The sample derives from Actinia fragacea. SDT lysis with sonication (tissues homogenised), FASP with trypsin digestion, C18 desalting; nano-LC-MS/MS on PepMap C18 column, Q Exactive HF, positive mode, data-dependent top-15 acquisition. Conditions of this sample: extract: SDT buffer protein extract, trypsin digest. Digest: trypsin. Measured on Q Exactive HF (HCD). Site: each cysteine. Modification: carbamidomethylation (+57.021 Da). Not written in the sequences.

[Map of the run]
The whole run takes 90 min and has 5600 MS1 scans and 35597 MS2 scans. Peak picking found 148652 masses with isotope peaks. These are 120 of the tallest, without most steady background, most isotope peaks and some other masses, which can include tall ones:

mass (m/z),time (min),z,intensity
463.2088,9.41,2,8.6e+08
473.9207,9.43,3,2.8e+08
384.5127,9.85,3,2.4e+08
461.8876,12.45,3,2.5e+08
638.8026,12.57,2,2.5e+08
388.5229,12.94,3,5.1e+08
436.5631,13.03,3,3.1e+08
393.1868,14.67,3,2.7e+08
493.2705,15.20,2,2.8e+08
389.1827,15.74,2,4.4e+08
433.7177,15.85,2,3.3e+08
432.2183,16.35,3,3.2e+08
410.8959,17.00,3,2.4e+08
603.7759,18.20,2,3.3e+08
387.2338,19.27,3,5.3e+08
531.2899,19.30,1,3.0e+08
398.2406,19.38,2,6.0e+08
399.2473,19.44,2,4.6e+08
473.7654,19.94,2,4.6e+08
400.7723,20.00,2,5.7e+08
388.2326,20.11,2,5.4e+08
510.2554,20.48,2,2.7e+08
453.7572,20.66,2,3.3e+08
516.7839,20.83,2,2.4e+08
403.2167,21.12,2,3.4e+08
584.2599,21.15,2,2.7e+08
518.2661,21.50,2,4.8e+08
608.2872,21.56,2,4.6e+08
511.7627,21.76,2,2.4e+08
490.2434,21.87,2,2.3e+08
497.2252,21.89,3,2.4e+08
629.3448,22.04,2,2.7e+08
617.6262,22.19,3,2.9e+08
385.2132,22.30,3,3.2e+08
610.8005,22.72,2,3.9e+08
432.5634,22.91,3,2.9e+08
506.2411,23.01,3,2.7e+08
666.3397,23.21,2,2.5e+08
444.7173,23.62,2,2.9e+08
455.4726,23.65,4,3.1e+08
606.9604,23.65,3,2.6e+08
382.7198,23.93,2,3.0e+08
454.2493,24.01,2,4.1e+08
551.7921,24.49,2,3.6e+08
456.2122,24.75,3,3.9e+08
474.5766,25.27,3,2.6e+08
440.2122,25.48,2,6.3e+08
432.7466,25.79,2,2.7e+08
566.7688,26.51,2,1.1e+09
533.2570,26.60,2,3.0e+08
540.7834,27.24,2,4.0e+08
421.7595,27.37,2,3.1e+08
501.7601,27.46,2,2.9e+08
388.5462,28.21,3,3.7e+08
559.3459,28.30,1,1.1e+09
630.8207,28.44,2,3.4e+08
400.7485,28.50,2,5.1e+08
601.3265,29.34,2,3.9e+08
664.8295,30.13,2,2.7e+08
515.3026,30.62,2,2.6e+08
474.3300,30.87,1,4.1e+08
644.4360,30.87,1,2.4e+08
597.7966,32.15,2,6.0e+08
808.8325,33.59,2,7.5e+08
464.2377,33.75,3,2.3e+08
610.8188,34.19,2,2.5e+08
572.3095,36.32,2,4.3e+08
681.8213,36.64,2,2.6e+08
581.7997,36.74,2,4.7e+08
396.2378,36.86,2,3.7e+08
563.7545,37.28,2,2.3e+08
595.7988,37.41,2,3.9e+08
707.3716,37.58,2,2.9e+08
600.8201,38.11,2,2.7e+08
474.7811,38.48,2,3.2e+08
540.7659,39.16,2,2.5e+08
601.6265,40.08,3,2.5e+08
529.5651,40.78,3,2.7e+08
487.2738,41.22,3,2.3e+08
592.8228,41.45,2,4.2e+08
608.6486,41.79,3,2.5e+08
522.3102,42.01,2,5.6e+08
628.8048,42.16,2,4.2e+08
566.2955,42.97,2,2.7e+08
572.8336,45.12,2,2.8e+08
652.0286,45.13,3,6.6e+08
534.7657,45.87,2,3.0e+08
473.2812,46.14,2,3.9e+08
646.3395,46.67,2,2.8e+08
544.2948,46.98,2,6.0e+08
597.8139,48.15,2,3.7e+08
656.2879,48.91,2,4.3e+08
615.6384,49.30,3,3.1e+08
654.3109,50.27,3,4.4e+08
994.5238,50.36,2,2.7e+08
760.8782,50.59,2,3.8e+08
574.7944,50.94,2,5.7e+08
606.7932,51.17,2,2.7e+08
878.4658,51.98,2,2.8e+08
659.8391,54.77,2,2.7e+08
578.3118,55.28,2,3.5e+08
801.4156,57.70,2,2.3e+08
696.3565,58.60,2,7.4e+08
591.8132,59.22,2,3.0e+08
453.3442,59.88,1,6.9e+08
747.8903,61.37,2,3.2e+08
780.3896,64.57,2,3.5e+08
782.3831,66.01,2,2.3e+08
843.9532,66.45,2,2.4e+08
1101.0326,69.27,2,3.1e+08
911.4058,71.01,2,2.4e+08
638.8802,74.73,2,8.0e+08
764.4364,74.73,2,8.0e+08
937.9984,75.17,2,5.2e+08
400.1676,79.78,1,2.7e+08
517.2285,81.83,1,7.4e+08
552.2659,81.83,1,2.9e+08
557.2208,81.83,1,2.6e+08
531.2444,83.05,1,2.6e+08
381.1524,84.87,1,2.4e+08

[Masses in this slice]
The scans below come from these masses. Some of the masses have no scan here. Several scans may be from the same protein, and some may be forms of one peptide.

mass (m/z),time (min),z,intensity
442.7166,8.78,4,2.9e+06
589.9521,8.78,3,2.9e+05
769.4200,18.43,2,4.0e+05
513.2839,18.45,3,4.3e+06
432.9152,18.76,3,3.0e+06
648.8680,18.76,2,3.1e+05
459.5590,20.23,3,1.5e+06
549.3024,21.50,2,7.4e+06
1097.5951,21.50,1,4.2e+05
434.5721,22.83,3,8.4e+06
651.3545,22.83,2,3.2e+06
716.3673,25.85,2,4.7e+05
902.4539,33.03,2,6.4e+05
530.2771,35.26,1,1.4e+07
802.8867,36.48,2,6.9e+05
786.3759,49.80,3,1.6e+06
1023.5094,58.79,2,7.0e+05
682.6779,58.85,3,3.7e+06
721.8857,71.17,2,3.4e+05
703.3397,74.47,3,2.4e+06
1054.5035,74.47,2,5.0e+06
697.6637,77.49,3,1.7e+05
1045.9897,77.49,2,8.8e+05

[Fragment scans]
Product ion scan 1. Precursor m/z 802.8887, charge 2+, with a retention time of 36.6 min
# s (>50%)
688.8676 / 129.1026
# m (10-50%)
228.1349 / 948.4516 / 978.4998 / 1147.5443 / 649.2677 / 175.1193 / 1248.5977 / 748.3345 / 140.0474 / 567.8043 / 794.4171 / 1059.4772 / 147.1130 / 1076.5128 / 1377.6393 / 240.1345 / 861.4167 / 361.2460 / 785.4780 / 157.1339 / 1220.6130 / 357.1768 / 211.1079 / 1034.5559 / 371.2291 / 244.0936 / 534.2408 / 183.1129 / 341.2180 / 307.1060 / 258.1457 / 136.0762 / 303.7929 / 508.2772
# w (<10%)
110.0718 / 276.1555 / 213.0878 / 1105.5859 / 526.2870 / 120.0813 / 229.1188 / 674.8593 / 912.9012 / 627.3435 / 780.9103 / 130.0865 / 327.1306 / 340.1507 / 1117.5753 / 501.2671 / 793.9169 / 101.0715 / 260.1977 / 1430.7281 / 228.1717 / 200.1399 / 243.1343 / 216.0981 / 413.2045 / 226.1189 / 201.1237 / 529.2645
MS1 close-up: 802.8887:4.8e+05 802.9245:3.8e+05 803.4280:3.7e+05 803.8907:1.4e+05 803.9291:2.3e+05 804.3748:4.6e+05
Best match: LNETAQSLVDEEEK
Chance of being right: 99%
Protein: Myosin-10-like (LOC116307794, A0A6P8J216, Actinia tenebrosa)
Marked peaks: 147.1130 -> y1, 276.1555 -> y2, 534.2408 -> y4, 649.2677 -> y5, 748.3345 -> y6, 861.4167 -> y7, 948.4516 -> y8, 1076.5128 -> y9, 1147.5443 -> y10, 1248.5977 -> y11, 1377.6393 -> y12, 228.1349 -> b2, 357.1768 -> b3, 529.2645 -> b5, 129.1026 -> y1-18, 130.0865 -> y1-17, 258.1457 -> y2-18, 1059.4772 -> y9-17, 211.1079 -> b2-17, 340.1507 -> b3-17, 200.1399 -> a2, 501.2671 -> a5, 101.0715 -> immonium Q

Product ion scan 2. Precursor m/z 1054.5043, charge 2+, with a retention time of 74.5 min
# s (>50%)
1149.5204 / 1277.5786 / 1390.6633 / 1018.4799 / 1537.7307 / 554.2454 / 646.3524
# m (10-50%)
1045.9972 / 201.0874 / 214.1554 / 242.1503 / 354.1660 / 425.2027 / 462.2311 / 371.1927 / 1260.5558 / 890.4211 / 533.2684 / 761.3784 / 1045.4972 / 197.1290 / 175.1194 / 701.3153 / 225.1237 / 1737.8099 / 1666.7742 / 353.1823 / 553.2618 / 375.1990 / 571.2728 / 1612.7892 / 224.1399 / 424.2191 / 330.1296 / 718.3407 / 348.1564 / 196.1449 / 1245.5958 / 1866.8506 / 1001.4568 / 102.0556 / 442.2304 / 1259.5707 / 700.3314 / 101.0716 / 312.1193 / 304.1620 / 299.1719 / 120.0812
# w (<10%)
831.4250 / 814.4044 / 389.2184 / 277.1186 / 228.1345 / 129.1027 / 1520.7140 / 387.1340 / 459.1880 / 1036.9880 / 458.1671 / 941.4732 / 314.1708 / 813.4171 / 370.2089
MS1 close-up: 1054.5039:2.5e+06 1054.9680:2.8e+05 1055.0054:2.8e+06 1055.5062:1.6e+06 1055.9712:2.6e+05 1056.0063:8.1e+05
Best match: QLEAEFLQMQEDLASAER
Chance of being right: 99%
Protein: Myosin-10-like (LOC116307794, A0A6P8J216, Actinia tenebrosa)
Marked peaks: 175.1194 -> y1, 304.1620 -> y2, 375.1990 -> y3, 462.2311 -> y4, 533.2684 -> y5, 646.3524 -> y6, 761.3784 -> y7, 890.4211 -> y8, 1018.4799 -> y9, 1149.5204 -> y10, 1277.5786 -> y11, 1390.6633 -> y12, 1537.7307 -> y13, 1666.7742 -> y14, 1737.8099 -> y15, 1866.8506 -> y16, 242.1503 -> b2, 371.1927 -> b3, 442.2304 -> b4, 571.2728 -> b5, 718.3407 -> b6, 831.4250 -> b7, 1001.4568 -> y9-17, 1259.5707 -> y11-18, 1260.5558 -> y11-17, 1520.7140 -> y13-17, 224.1399 -> b2-18, 225.1237 -> b2-17, 353.1823 -> b3-18, 354.1660 -> b3-17, 424.2191 -> b4-18, 425.2027 -> b4-17, 553.2618 -> b5-18, 554.2454 -> b5-17, 700.3314 -> b6-18, 701.3153 -> b6-17, 813.4171 -> b7-18, 814.4044 -> b7-17, 941.4732 -> b8-18, 101.0716 -> a1, 214.1554 -> a2, 1045.4972 -> prec-18^2, 1045.9972 -> prec-17^2, 201.0874 -> internal EA, 277.1186 -> internal EF, 312.1193 -> internal EAE-18, 314.1708 -> internal LEA, 330.1296 -> internal EAE, 348.1564 -> internal AEF, 389.2184 -> internal FLQ, 102.0556 -> immonium E, 120.0812 -> immonium F

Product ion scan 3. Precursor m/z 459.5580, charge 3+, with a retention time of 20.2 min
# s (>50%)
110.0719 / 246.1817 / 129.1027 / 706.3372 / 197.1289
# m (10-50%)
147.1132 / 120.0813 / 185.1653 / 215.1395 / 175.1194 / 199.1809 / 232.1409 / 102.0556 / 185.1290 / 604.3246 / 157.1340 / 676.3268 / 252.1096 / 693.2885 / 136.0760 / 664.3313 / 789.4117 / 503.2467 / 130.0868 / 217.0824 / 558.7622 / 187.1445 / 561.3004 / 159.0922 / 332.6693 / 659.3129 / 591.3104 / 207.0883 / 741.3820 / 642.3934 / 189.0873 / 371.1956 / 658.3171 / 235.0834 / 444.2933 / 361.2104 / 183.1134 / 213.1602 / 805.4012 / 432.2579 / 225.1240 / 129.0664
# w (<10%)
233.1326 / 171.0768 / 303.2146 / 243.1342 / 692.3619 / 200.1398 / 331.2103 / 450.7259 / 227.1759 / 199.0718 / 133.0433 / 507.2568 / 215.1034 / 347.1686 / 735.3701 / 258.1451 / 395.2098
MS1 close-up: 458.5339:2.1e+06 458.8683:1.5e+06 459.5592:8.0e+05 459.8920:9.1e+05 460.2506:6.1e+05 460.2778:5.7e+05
Best match: ELESELDEERK
Chance of being right: 99%
Protein: Myosin-10-like (LOC116307794, A0A6P8J216, Actinia tenebrosa)
Marked peaks: 147.1132 -> y1, 303.2146 -> y2, 432.2579 -> y3, 561.3004 -> y4, 676.3268 -> y5, 789.4117 -> y6, 395.2098 -> y6^2, 503.2467 -> y8^2, 243.1342 -> b2, 129.1027 -> y1-18, 130.0868 -> y1-17, 658.3171 -> y5-18, 450.7259 -> y7-18^2, 558.7622 -> y9-18^2, 225.1240 -> b2-18, 102.0556 -> a1, 215.1395 -> a2

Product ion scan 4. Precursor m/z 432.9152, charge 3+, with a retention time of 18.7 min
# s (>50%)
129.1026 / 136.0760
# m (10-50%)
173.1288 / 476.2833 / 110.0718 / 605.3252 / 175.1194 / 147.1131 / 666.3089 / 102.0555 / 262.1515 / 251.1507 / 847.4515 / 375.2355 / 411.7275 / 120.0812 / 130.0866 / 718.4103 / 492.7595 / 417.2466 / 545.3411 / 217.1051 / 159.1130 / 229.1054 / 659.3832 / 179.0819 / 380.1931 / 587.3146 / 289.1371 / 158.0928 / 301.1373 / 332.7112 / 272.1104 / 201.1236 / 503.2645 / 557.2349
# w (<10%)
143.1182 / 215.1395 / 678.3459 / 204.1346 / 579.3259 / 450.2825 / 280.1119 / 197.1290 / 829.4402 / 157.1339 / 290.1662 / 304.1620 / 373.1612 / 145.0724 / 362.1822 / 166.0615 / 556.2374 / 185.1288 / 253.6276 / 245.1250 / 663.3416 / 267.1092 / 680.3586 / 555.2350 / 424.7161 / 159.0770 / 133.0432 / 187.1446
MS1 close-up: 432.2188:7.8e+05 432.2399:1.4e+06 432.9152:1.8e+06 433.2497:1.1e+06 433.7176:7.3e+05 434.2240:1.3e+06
Best match: AKLHELETLSR
Chance of being right: 99%
Protein: Myosin-10-like (LOC116307794, A0A6P8J216, Actinia tenebrosa)
Marked peaks: 175.1194 -> y1, 262.1515 -> y2, 375.2355 -> y3, 476.2833 -> y4, 605.3252 -> y5, 718.4103 -> y6, 847.4515 -> y7, 492.7595 -> y8^2, 450.2825 -> b4, 579.3259 -> b5, 290.1662 -> b5^2, 158.0928 -> y1-17, 245.1250 -> y2-17, 587.3146 -> y5-18, 829.4402 -> y7-18, 362.1822 -> internal LHE-18, 380.1931 -> internal LHE, 102.0555 -> immonium E, 110.0718 -> immonium H

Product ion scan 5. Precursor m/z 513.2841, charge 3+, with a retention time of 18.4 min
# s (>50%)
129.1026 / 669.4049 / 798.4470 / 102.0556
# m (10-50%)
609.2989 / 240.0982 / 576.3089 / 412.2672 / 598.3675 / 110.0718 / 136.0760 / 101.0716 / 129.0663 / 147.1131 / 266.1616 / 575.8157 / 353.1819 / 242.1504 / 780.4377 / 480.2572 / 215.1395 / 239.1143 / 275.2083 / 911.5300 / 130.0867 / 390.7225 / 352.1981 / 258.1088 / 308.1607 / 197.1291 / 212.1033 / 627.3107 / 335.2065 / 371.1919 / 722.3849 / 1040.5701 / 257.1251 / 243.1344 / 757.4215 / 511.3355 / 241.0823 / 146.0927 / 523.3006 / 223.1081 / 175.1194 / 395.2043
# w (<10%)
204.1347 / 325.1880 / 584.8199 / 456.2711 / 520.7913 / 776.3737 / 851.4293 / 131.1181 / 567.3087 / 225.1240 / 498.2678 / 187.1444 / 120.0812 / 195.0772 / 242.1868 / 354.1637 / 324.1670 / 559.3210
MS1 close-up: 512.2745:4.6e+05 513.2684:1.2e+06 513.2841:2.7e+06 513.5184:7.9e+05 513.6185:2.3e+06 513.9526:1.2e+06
Best match: QQIQELEASVHKK
Chance of being right: 99%
Protein: Myosin-10-like (LOC116307794, A0A6P8J216, Actinia tenebrosa)
Marked peaks: 147.1131 -> y1, 275.2083 -> y2, 412.2672 -> y3, 511.3355 -> y4, 598.3675 -> y5, 669.4049 -> y6, 335.2065 -> y6^2, 798.4470 -> y7, 911.5300 -> y8, 456.2711 -> y8^2, 1040.5701 -> y9, 520.7913 -> y9^2, 584.8199 -> y10^2, 257.1251 -> b2, 498.2678 -> b4, 627.3107 -> b5, 129.1026 -> y1-18, 130.0867 -> y1-17, 780.4377 -> y7-18, 390.7225 -> y7-18^2, 575.8157 -> y10-18^2, 576.3089 -> y10-17^2, 239.1143 -> b2-18, 240.0982 -> b2-17, 352.1981 -> b3-18, 353.1819 -> b3-17, 480.2572 -> b4-18, 609.2989 -> b5-18, 722.3849 -> b6-18, 851.4293 -> b7-18, 101.0716 -> a1, 215.1395 -> internal EL-28, 225.1240 -> internal EL-18, 242.1504 -> internal QI, 243.1344 -> internal EL, 258.1088 -> internal QE, 266.1616 -> internal HK, 324.1670 -> internal SVH, 371.1919 -> internal IQE, 395.2043 -> internal ASVH, 102.0556 -> immonium E, 110.0718 -> immonium H

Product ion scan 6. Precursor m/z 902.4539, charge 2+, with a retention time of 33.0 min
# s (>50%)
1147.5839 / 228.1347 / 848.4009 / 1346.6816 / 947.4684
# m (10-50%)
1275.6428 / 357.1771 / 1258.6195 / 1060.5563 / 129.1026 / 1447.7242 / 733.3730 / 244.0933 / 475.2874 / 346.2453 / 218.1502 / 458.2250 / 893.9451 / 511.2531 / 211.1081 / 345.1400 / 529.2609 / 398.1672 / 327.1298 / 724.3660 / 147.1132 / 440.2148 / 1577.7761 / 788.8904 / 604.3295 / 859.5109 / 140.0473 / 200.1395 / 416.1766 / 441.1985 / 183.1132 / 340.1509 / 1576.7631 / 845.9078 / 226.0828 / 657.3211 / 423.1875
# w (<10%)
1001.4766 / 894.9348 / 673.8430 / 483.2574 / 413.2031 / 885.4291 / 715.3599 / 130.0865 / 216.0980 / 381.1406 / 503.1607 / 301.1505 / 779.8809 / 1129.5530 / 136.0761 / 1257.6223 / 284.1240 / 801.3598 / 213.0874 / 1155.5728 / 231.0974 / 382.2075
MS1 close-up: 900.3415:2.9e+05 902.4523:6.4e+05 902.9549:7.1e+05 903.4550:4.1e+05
Compared with scan 1, the neutral mass is about 199.13 Da heavier. Recurring here: that scan's b2, b3, b5 and y1. Moved by the same mass: that scan's y2 to 475.2874 (y4 here), y4 to 733.3730 (y6 here), y5 to 848.4009 (y7 here), y6 to 947.4684 (y8 here), y7 to 1060.5563 (y9 here).
Best match: LNETAQSLVDEEEKAK
Chance of being right: 99%
Protein: Myosin-10-like (LOC116307794, A0A6P8J216, Actinia tenebrosa)
Marked peaks: 147.1132 -> y1, 218.1502 -> y2, 346.2453 -> y3, 475.2874 -> y4, 604.3295 -> y5, 733.3730 -> y6, 848.4009 -> y7, 947.4684 -> y8, 1060.5563 -> y9, 1147.5839 -> y10, 1275.6428 -> y11, 1346.6816 -> y12, 673.8430 -> y12^2, 1447.7242 -> y13, 724.3660 -> y13^2, 1576.7631 -> y14, 788.8904 -> y14^2, 845.9078 -> y15^2, 228.1347 -> b2, 357.1771 -> b3, 458.2250 -> b4, 529.2609 -> b5, 657.3211 -> b6, 129.1026 -> y1-18, 130.0865 -> y1-17, 715.3599 -> y6-18, 1257.6223 -> y11-18, 1258.6195 -> y11-17, 779.8809 -> y14-18^2, 211.1081 -> b2-17, 340.1509 -> b3-17, 440.2148 -> b4-18, 441.1985 -> b4-17, 511.2531 -> b5-18, 200.1395 -> a2, 893.9451 -> prec-17^2, 213.0874 -> internal ET-18, 216.0980 -> internal QS, 226.0828 -> internal NE-18, 231.0974 -> internal ET, 244.0933 -> internal NE, 301.1505 -> internal TAQ, 327.1298 -> internal NET-18, 345.1400 -> internal NET, 416.1766 -> internal NETA, 503.1607 -> internal DEEE, 1577.7761 -> y14 isotope

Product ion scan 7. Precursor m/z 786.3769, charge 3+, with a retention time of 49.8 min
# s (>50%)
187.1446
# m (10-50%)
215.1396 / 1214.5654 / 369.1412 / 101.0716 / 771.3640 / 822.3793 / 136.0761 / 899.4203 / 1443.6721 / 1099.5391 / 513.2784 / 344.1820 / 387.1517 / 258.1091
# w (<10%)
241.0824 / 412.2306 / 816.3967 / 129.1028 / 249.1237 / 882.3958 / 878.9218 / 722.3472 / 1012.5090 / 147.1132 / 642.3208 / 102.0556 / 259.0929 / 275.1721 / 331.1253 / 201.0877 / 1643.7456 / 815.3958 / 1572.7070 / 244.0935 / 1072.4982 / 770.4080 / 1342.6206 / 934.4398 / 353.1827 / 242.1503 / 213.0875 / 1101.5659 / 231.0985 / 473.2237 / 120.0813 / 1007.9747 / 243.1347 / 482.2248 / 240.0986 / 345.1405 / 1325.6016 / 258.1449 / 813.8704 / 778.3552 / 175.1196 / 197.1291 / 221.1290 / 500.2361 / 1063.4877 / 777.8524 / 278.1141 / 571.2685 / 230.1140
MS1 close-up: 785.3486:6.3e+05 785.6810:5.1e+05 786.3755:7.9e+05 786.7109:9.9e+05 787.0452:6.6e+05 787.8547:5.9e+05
Best match: TLEEQLAETQDSLQEETHQK
Chance of being right: 99%
Protein: Myosin-10-like (LOC116307794, A0A6P8J216, Actinia tenebrosa)
Marked peaks: 147.1132 -> y1, 275.1721 -> y2, 412.2306 -> y3, 513.2784 -> y4, 642.3208 -> y5, 771.3640 -> y6, 899.4203 -> y7, 1012.5090 -> y8, 1099.5391 -> y9, 1214.5654 -> y10, 1342.6206 -> y11, 1443.6721 -> y12, 1572.7070 -> y13, 1643.7456 -> y14, 822.3793 -> y14^2, 878.9218 -> y15^2, 215.1396 -> b2, 344.1820 -> b3, 473.2237 -> b4, 129.1028 -> y1-18, 258.1449 -> y2-17, 882.3958 -> y7-17, 1325.6016 -> y11-17, 777.8524 -> y13-18^2, 778.3552 -> y13-17^2, 813.8704 -> y14-17^2, 934.4398 -> y16-17^2, 1063.4877 -> y18-17^2, 197.1291 -> b2-18, 187.1446 -> a2, 201.0877 -> internal AE, 213.0875 -> internal ET-18, 230.1140 -> internal TQ, 231.0985 -> internal ET, 240.0986 -> internal EQ-18, 241.0824 -> internal EE-18, 242.1503 -> internal QL, 243.1347 -> internal LE, 244.0935 -> internal QD, 258.1091 -> internal EQ, 259.0929 -> internal EE, 331.1253 -> internal QDS, 345.1405 -> internal TQD, 369.1412 -> internal EEQ-18, 387.1517 -> internal EEQ, 500.2361 -> internal LEEQ, 101.0716 -> immonium Q, 102.0556 -> immonium E

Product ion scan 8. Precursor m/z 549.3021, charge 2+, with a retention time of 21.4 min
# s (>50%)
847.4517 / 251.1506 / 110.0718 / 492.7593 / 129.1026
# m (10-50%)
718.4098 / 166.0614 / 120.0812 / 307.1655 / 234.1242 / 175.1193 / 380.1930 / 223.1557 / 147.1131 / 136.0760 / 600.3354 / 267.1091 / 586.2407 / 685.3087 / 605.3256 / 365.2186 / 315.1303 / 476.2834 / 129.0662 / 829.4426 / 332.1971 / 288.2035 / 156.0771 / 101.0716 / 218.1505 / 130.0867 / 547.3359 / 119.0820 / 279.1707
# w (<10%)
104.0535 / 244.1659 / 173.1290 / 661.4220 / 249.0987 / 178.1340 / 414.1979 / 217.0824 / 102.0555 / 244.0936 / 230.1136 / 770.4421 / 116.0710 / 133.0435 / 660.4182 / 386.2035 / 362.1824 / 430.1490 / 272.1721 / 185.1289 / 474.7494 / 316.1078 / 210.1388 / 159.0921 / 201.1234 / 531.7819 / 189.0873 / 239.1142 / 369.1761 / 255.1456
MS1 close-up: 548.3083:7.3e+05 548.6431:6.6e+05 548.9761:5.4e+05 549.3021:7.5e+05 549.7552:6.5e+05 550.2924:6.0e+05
Against scan 4, this peptide measures about 199.13 Da lighter. Recurring here: that scan's y1, y4, y5, y6, y7 and y8^2. Shifted by that mass: that scan's b4 to 251.1506 (b2 here), b5 to 380.1930 (b3 here).
Best match: LHELETLSR
Chance of being right: 99%
Protein: Myosin-10-like (LOC116307794, A0A6P8J216, Actinia tenebrosa)
Marked peaks: 175.1193 -> y1, 476.2834 -> y4, 605.3256 -> y5, 718.4098 -> y6, 847.4517 -> y7, 492.7593 -> y8^2, 251.1506 -> b2, 380.1930 -> b3, 829.4426 -> y7-18, 223.1557 -> a2, 173.1290 -> internal LS-28, 201.1234 -> internal LS, 239.1142 -> internal HE-28, 249.0987 -> internal HE-18, 267.1091 -> internal HE, 102.0555 -> immonium E, 110.0718 -> immonium H

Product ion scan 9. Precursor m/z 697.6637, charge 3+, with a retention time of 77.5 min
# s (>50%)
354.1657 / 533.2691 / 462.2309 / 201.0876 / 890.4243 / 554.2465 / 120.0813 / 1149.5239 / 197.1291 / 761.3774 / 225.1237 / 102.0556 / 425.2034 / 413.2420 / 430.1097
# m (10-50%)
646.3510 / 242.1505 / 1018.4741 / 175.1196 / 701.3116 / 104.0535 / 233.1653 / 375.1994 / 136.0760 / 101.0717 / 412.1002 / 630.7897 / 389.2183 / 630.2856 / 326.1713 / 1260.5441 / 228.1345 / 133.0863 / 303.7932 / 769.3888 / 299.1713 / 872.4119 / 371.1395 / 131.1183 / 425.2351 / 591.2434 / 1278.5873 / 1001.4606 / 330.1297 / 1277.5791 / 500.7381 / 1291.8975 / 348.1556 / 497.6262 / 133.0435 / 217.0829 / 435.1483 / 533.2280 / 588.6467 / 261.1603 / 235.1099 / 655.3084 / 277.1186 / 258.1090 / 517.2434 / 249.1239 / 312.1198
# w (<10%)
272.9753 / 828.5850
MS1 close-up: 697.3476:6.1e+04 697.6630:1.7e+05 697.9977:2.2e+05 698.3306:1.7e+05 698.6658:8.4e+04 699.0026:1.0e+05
Compared with scan 2, the neutral mass is about 17.02 Da lighter. Shared peaks include scan 2's y4, y5, y6, y7, y8, y9, y10 and y11. Moved by the same mass: scan 2's b2 to 225.1237, b3 to 354.1657, b4 to 425.2034, b5 to 554.2465, b6 to 701.3116.
Best match: (-17.03)-QLEAEFLQMQEDLASAER
Chance of being right: 99%
Protein: Myosin-10-like (LOC116307794, A0A6P8J216, Actinia tenebrosa)
Marked peaks: 175.1196 -> y1, 375.1994 -> y3, 462.2309 -> y4, 533.2691 -> y5, 646.3510 -> y6, 761.3774 -> y7, 890.4243 -> y8, 1018.4741 -> y9, 1149.5239 -> y10, 1277.5791 -> y11, 225.1237 -> b2, 354.1657 -> b3, 425.2034 -> b4, 554.2465 -> b5, 701.3116 -> b6, 872.4119 -> y8-18, 1001.4606 -> y9-17, 500.7381 -> y9-18^2, 1260.5441 -> y11-17, 630.2856 -> y11-18^2, 197.1291 -> a2, 326.1713 -> a3, 201.0876 -> internal EA, 233.1653 -> internal FL-28, 242.1505 -> internal LQ, 249.1239 -> internal EF-28, 258.1090 -> internal QE, 261.1603 -> internal FL, 277.1186 -> internal EF, 312.1198 -> internal EAE-18, 330.1297 -> internal EAE, 348.1556 -> internal AEF, 389.2183 -> internal FLQ, 101.0717 -> immonium Q, 102.0556 -> immonium E, 104.0535 -> immonium M, 120.0813 -> immonium F, 630.7897 -> y11-18^2 isotope, 1278.5873 -> y11 isotope

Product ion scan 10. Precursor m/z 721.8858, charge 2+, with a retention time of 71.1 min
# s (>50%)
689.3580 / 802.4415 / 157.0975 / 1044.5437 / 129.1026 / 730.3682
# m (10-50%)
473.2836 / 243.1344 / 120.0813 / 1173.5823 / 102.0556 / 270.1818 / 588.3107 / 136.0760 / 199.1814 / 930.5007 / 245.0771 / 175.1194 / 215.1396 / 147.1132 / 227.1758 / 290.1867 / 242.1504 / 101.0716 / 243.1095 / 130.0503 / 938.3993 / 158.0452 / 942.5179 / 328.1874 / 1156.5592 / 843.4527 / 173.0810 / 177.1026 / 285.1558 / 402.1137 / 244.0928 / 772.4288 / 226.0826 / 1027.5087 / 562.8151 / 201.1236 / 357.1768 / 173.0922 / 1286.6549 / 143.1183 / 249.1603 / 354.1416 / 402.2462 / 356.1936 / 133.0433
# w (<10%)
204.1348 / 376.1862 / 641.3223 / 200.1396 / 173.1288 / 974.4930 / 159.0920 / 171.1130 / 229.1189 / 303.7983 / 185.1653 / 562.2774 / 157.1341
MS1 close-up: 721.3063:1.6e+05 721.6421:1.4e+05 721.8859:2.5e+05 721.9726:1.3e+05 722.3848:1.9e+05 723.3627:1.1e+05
Best match: (+43.01)-LLENQLTDANIR
Chance of being right: 85%
Protein: Myosin-10-like (LOC116307794, A0A6P8J216, Actinia tenebrosa)
Marked peaks: 175.1194 -> y1, 402.2462 -> y3, 473.2836 -> y4, 588.3107 -> y5, 689.3580 -> y6, 802.4415 -> y7, 930.5007 -> y8, 1044.5437 -> y9, 1173.5823 -> y10, 157.0975 -> b1, 270.1818 -> b2, 641.3223 -> b5, 1027.5087 -> y9-17, 1156.5592 -> y10-17, 129.1026 -> a1, 215.1396 -> internal LT, 226.0826 -> internal EN-18, 242.1504 -> internal QL, 243.1095 -> internal NQ, 243.1344 -> internal LE, 244.0928 -> internal EN, 356.1936 -> internal NQL, 357.1768 -> internal LEN, 101.0716 -> immonium Q, 102.0556 -> immonium E

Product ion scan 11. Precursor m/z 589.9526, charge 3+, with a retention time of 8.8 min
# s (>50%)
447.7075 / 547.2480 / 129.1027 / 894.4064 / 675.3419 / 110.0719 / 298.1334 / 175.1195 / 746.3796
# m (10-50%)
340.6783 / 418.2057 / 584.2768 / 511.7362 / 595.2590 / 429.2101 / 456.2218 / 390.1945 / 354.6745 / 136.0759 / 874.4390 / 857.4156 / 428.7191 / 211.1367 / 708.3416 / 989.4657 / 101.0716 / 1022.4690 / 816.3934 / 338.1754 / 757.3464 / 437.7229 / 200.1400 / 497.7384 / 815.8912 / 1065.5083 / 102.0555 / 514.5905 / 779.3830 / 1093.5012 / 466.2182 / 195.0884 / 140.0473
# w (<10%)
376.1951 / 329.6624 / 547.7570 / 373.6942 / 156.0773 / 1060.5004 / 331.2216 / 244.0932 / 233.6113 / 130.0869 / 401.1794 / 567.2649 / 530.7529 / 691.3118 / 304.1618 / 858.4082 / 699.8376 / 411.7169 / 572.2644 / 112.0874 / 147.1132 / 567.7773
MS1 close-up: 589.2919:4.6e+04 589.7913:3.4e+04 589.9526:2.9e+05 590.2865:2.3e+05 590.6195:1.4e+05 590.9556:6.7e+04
Best match: HGRDEIADQAKENER
Chance of being right: 99%
Protein: Myosin-10-like (LOC116307794, A0A6P8J216, Actinia tenebrosa)
Marked peaks: 175.1195 -> y1, 304.1618 -> y2, 418.2057 -> y3, 547.2480 -> y4, 675.3419 -> y5, 338.1754 -> y5^2, 746.3796 -> y6, 373.6942 -> y6^2, 874.4390 -> y7, 437.7229 -> y7^2, 989.4657 -> y8, 1060.5004 -> y9, 530.7529 -> y9^2, 815.8912 -> y14^2, 195.0884 -> b2, 466.2182 -> b4, 233.6113 -> b4^2, 595.2590 -> b5, 298.1334 -> b5^2, 708.3416 -> b6, 354.6745 -> b6^2, 779.3830 -> b7, 390.1945 -> b7^2, 894.4064 -> b8, 447.7075 -> b8^2, 1022.4690 -> b9, 511.7362 -> b9^2, 1093.5012 -> b10, 401.1794 -> y3-17, 329.6624 -> y5-17^2, 857.4156 -> y7-17, 428.7191 -> y7-18^2, 429.2101 -> y7-17^2, 691.3118 -> b6-17, 567.2649 -> a5, 1065.5083 -> a10, 584.2768 -> prec-17^3, 200.1400 -> internal AK, 244.0932 -> internal DQ, 101.0716 -> immonium Q, 102.0555 -> immonium E, 110.0719 -> immonium H, 112.0874 -> immonium R-17, 816.3934 -> y14^2 isotope

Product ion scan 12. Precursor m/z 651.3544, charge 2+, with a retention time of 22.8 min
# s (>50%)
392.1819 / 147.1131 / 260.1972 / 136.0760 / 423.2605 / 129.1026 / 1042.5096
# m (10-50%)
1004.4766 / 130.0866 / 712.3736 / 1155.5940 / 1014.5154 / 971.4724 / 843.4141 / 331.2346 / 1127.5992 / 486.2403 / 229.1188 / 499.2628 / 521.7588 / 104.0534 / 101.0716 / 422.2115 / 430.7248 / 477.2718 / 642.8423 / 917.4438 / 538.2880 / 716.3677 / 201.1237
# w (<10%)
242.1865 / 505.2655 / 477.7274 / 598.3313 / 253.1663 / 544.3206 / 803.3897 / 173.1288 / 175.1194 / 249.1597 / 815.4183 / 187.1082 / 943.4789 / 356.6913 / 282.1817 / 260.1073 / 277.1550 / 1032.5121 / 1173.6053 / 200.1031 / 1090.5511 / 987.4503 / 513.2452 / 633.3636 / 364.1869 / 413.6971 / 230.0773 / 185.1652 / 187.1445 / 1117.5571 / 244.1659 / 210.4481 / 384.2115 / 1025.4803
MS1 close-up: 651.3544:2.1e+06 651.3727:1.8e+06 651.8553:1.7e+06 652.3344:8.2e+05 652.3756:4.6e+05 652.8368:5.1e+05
Best match: LRNDVNMQALK
Chance of being right: 99%
Protein: Myosin-10-like (LOC116307794, A0A6P8J216, Actinia tenebrosa)
Marked peaks: 147.1131 -> y1, 260.1972 -> y2, 331.2346 -> y3, 1032.5121 -> y9, 499.2628 -> b4, 598.3313 -> b5, 712.3736 -> b6, 356.6913 -> b6^2, 843.4141 -> b7, 422.2115 -> b7^2, 971.4724 -> b8, 486.2403 -> b8^2, 1042.5096 -> b9, 521.7588 -> b9^2, 1155.5940 -> b10, 129.1026 -> y1-18, 130.0866 -> y1-17, 242.1865 -> y2-18, 253.1663 -> b2-17, 413.6971 -> b7-17^2, 477.7274 -> b8-17^2, 1025.4803 -> b9-17, 513.2452 -> b9-17^2, 815.4183 -> a7, 943.4789 -> a8, 1014.5154 -> a9, 1127.5992 -> a10, 642.8423 -> prec-17^2, 200.1031 -> internal QA, 230.0773 -> internal ND, 260.1073 -> internal MQ, 101.0716 -> immonium Q, 104.0534 -> immonium M

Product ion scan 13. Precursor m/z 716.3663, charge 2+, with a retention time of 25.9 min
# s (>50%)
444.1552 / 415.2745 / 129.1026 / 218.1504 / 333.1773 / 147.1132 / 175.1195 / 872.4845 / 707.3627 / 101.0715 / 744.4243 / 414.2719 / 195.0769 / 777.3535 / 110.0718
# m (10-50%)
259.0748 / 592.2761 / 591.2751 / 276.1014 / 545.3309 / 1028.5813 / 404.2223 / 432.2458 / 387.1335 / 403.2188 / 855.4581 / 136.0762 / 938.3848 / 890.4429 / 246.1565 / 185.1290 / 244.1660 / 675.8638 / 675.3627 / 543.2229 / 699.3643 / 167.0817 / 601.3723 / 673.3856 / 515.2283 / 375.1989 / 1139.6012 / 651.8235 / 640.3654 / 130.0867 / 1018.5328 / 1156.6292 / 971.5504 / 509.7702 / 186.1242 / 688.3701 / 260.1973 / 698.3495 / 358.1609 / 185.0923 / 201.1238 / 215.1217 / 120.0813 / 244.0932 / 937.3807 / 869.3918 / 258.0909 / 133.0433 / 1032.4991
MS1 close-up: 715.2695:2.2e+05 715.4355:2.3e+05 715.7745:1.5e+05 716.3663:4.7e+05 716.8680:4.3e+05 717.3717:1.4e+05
Best match: QM(+15.99)QGVQAQLVDAK
Chance of being right: 99%
Protein: Myosin-10-like (LOC116307794, A0A6P8J216, Actinia tenebrosa)
Marked peaks: 147.1132 -> y1, 218.1504 -> y2, 333.1773 -> y3, 432.2458 -> y4, 545.3309 -> y5, 673.3856 -> y6, 744.4243 -> y7, 872.4845 -> y8, 971.5504 -> y9, 1028.5813 -> y10, 1156.6292 -> y11, 276.1014 -> b2, 129.1026 -> y1-18, 130.0867 -> y1-17, 201.1238 -> y2-17, 855.4581 -> y8-17, 1139.6012 -> y11-17, 258.0909 -> b2-18, 259.0748 -> b2-17, 387.1335 -> b3-17, 444.1552 -> b4-17, 543.2229 -> b5-17, 869.3918 -> b8-18, 101.0715 -> a1, 707.3627 -> prec-18^2

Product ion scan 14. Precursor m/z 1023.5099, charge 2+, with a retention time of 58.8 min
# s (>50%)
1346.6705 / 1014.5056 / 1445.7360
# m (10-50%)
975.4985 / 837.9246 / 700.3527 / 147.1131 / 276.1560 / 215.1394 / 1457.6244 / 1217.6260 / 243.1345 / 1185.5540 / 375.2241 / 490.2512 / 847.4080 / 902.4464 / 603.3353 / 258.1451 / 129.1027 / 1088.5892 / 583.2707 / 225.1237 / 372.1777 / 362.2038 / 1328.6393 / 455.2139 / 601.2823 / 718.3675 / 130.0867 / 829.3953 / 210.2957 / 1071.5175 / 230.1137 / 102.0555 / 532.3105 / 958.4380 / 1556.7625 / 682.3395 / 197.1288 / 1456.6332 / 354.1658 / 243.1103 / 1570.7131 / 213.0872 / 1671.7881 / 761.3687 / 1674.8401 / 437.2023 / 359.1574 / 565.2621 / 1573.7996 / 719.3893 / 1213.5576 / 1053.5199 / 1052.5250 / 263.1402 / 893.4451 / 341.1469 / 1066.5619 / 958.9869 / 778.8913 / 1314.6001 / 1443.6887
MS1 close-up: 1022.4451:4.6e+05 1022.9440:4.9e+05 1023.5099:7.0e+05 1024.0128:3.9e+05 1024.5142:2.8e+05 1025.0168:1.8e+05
Best match: ELETQVEELKEDLDVEK
Chance of being right: 99%
Protein: Myosin-10-like (LOC116307794, A0A6P8J216, Actinia tenebrosa)
Marked peaks: 147.1131 -> y1, 276.1560 -> y2, 375.2241 -> y3, 490.2512 -> y4, 603.3353 -> y5, 718.3675 -> y6, 847.4080 -> y7, 975.4985 -> y8, 1088.5892 -> y9, 1217.6260 -> y10, 1346.6705 -> y11, 1445.7360 -> y12, 1573.7996 -> y13, 1674.8401 -> y14, 837.9246 -> y14^2, 902.4464 -> y15^2, 958.9869 -> y16^2, 243.1345 -> b2, 372.1777 -> b3, 601.2823 -> b5, 700.3527 -> b6, 829.3953 -> b7, 958.4380 -> b8, 1071.5175 -> b9, 1443.6887 -> b12, 1556.7625 -> b13, 778.8913 -> b13^2, 1671.7881 -> b14, 129.1027 -> y1-18, 130.0867 -> y1-17, 258.1451 -> y2-18, 893.4451 -> y15-18^2, 225.1237 -> b2-18, 354.1658 -> b3-18, 455.2139 -> b4-18, 583.2707 -> b5-18, 682.3395 -> b6-18, 1053.5199 -> b9-18, 102.0555 -> a1, 215.1394 -> a2, 1014.5056 -> prec-18^2, 230.1137 -> internal TQ, 341.1469 -> internal ETQ-18, 359.1574 -> internal ETQ

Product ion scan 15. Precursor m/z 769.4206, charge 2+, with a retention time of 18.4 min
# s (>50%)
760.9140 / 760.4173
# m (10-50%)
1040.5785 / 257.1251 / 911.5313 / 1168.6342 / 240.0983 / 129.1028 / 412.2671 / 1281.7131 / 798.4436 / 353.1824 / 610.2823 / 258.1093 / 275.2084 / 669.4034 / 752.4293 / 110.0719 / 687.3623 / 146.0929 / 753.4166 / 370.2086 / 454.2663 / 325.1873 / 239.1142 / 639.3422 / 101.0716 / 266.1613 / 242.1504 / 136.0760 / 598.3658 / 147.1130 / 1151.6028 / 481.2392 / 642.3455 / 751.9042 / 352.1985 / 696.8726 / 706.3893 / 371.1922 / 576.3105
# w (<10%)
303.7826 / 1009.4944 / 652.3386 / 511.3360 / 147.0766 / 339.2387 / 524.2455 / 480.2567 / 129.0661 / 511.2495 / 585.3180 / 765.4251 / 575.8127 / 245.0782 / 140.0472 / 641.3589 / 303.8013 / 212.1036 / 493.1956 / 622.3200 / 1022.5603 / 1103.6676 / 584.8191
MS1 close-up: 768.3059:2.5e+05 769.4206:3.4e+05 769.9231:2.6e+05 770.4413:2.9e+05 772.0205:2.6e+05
The same neutral mass as scan 5, at another charge and at about the same time. Shared peaks include that scan's y3, y4, y5, y6, y7, y8, y9 and y10^2.
Best match: QQIQELEASVHKK
Chance of being right: 99%
Protein: Myosin-10-like (LOC116307794, A0A6P8J216, Actinia tenebrosa)
Marked peaks: 147.1130 -> y1, 275.2084 -> y2, 412.2671 -> y3, 511.3360 -> y4, 598.3658 -> y5, 669.4034 -> y6, 798.4436 -> y7, 911.5313 -> y8, 1040.5785 -> y9, 1168.6342 -> y10, 584.8191 -> y10^2, 1281.7131 -> y11, 641.3589 -> y11^2, 257.1251 -> b2, 370.2086 -> b3, 129.1028 -> y1-18, 1022.5603 -> y9-18, 1151.6028 -> y10-17, 575.8127 -> y10-18^2, 576.3105 -> y10-17^2, 696.8726 -> y12-17^2, 239.1142 -> b2-18, 240.0983 -> b2-17, 352.1985 -> b3-18, 353.1824 -> b3-17, 480.2567 -> b4-18, 481.2392 -> b4-17, 610.2823 -> b5-17, 1009.4944 -> b9-18, 687.3623 -> b12-18^2, 101.0716 -> a1, 760.4173 -> prec-18^2, 760.9140 -> prec-17^2, 242.1504 -> internal QI, 258.1093 -> internal QE, 266.1613 -> internal HK, 371.1922 -> internal IQE, 110.0719 -> immonium H, 585.3180 -> y10^2 isotope

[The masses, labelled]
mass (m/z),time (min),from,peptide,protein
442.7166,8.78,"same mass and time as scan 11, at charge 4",HGRDEIADQAKENER,Myosin-10-like (A0A6P8J216)
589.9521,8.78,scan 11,HGRDEIADQAKENER,Myosin-10-like (A0A6P8J216)
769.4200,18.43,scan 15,QQIQELEASVHKK,Myosin-10-like (A0A6P8J216)
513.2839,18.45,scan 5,QQIQELEASVHKK,Myosin-10-like (A0A6P8J216)
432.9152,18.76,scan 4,AKLHELETLSR,Myosin-10-like (A0A6P8J216)
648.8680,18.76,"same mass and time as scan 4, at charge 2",AKLHELETLSR,Myosin-10-like (A0A6P8J216)
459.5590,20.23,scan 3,ELESELDEERK,Myosin-10-like (A0A6P8J216)
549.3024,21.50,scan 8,LHELETLSR,Myosin-10-like (A0A6P8J216)
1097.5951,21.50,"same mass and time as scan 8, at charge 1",LHELETLSR,Myosin-10-like (A0A6P8J216)
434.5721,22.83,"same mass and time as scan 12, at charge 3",LRNDVNMQALK,Myosin-10-like (A0A6P8J216)
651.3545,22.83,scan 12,LRNDVNMQALK,Myosin-10-like (A0A6P8J216)
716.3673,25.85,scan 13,QM(+15.99)QGVQAQLVDAK,Myosin-10-like (A0A6P8J216)
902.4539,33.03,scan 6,LNETAQSLVDEEEKAK,Myosin-10-like (A0A6P8J216)
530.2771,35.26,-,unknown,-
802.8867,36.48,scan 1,LNETAQSLVDEEEK,Myosin-10-like (A0A6P8J216)
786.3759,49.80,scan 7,TLEEQLAETQDSLQEETHQK,Myosin-10-like (A0A6P8J216)
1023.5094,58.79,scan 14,ELETQVEELKEDLDVEK,Myosin-10-like (A0A6P8J216)
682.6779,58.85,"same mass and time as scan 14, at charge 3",ELETQVEELKEDLDVEK,Myosin-10-like (A0A6P8J216)
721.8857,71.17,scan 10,(+43.01)-LLENQLTDANIR,Myosin-10-like (A0A6P8J216)
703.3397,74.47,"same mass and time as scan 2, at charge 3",QLEAEFLQMQEDLASAER,Myosin-10-like (A0A6P8J216)
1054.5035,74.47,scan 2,QLEAEFLQMQEDLASAER,Myosin-10-like (A0A6P8J216)
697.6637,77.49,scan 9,(-17.03)-QLEAEFLQMQEDLASAER,Myosin-10-like (A0A6P8J216)
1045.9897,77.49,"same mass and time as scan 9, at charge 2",(-17.03)-QLEAEFLQMQEDLASAER,Myosin-10-like (A0A6P8J216)

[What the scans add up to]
- Scans 1, 2, 3, 4, 5, 6, 7, 8, 9, 10, 11, 12, 13, 14 and 15: 13 peptides of Myosin-10-like (LOC116307794, A0A6P8J216, Actinia tenebrosa). These scans cover residues 996-1011, 1064-1076, 1103-1119, 1244-1255, 1300-1319, 1353-1365, 1551-1561, 1588-1598, 1654-1668, 1672-1689 and 1787-1797 of its 1961 residues.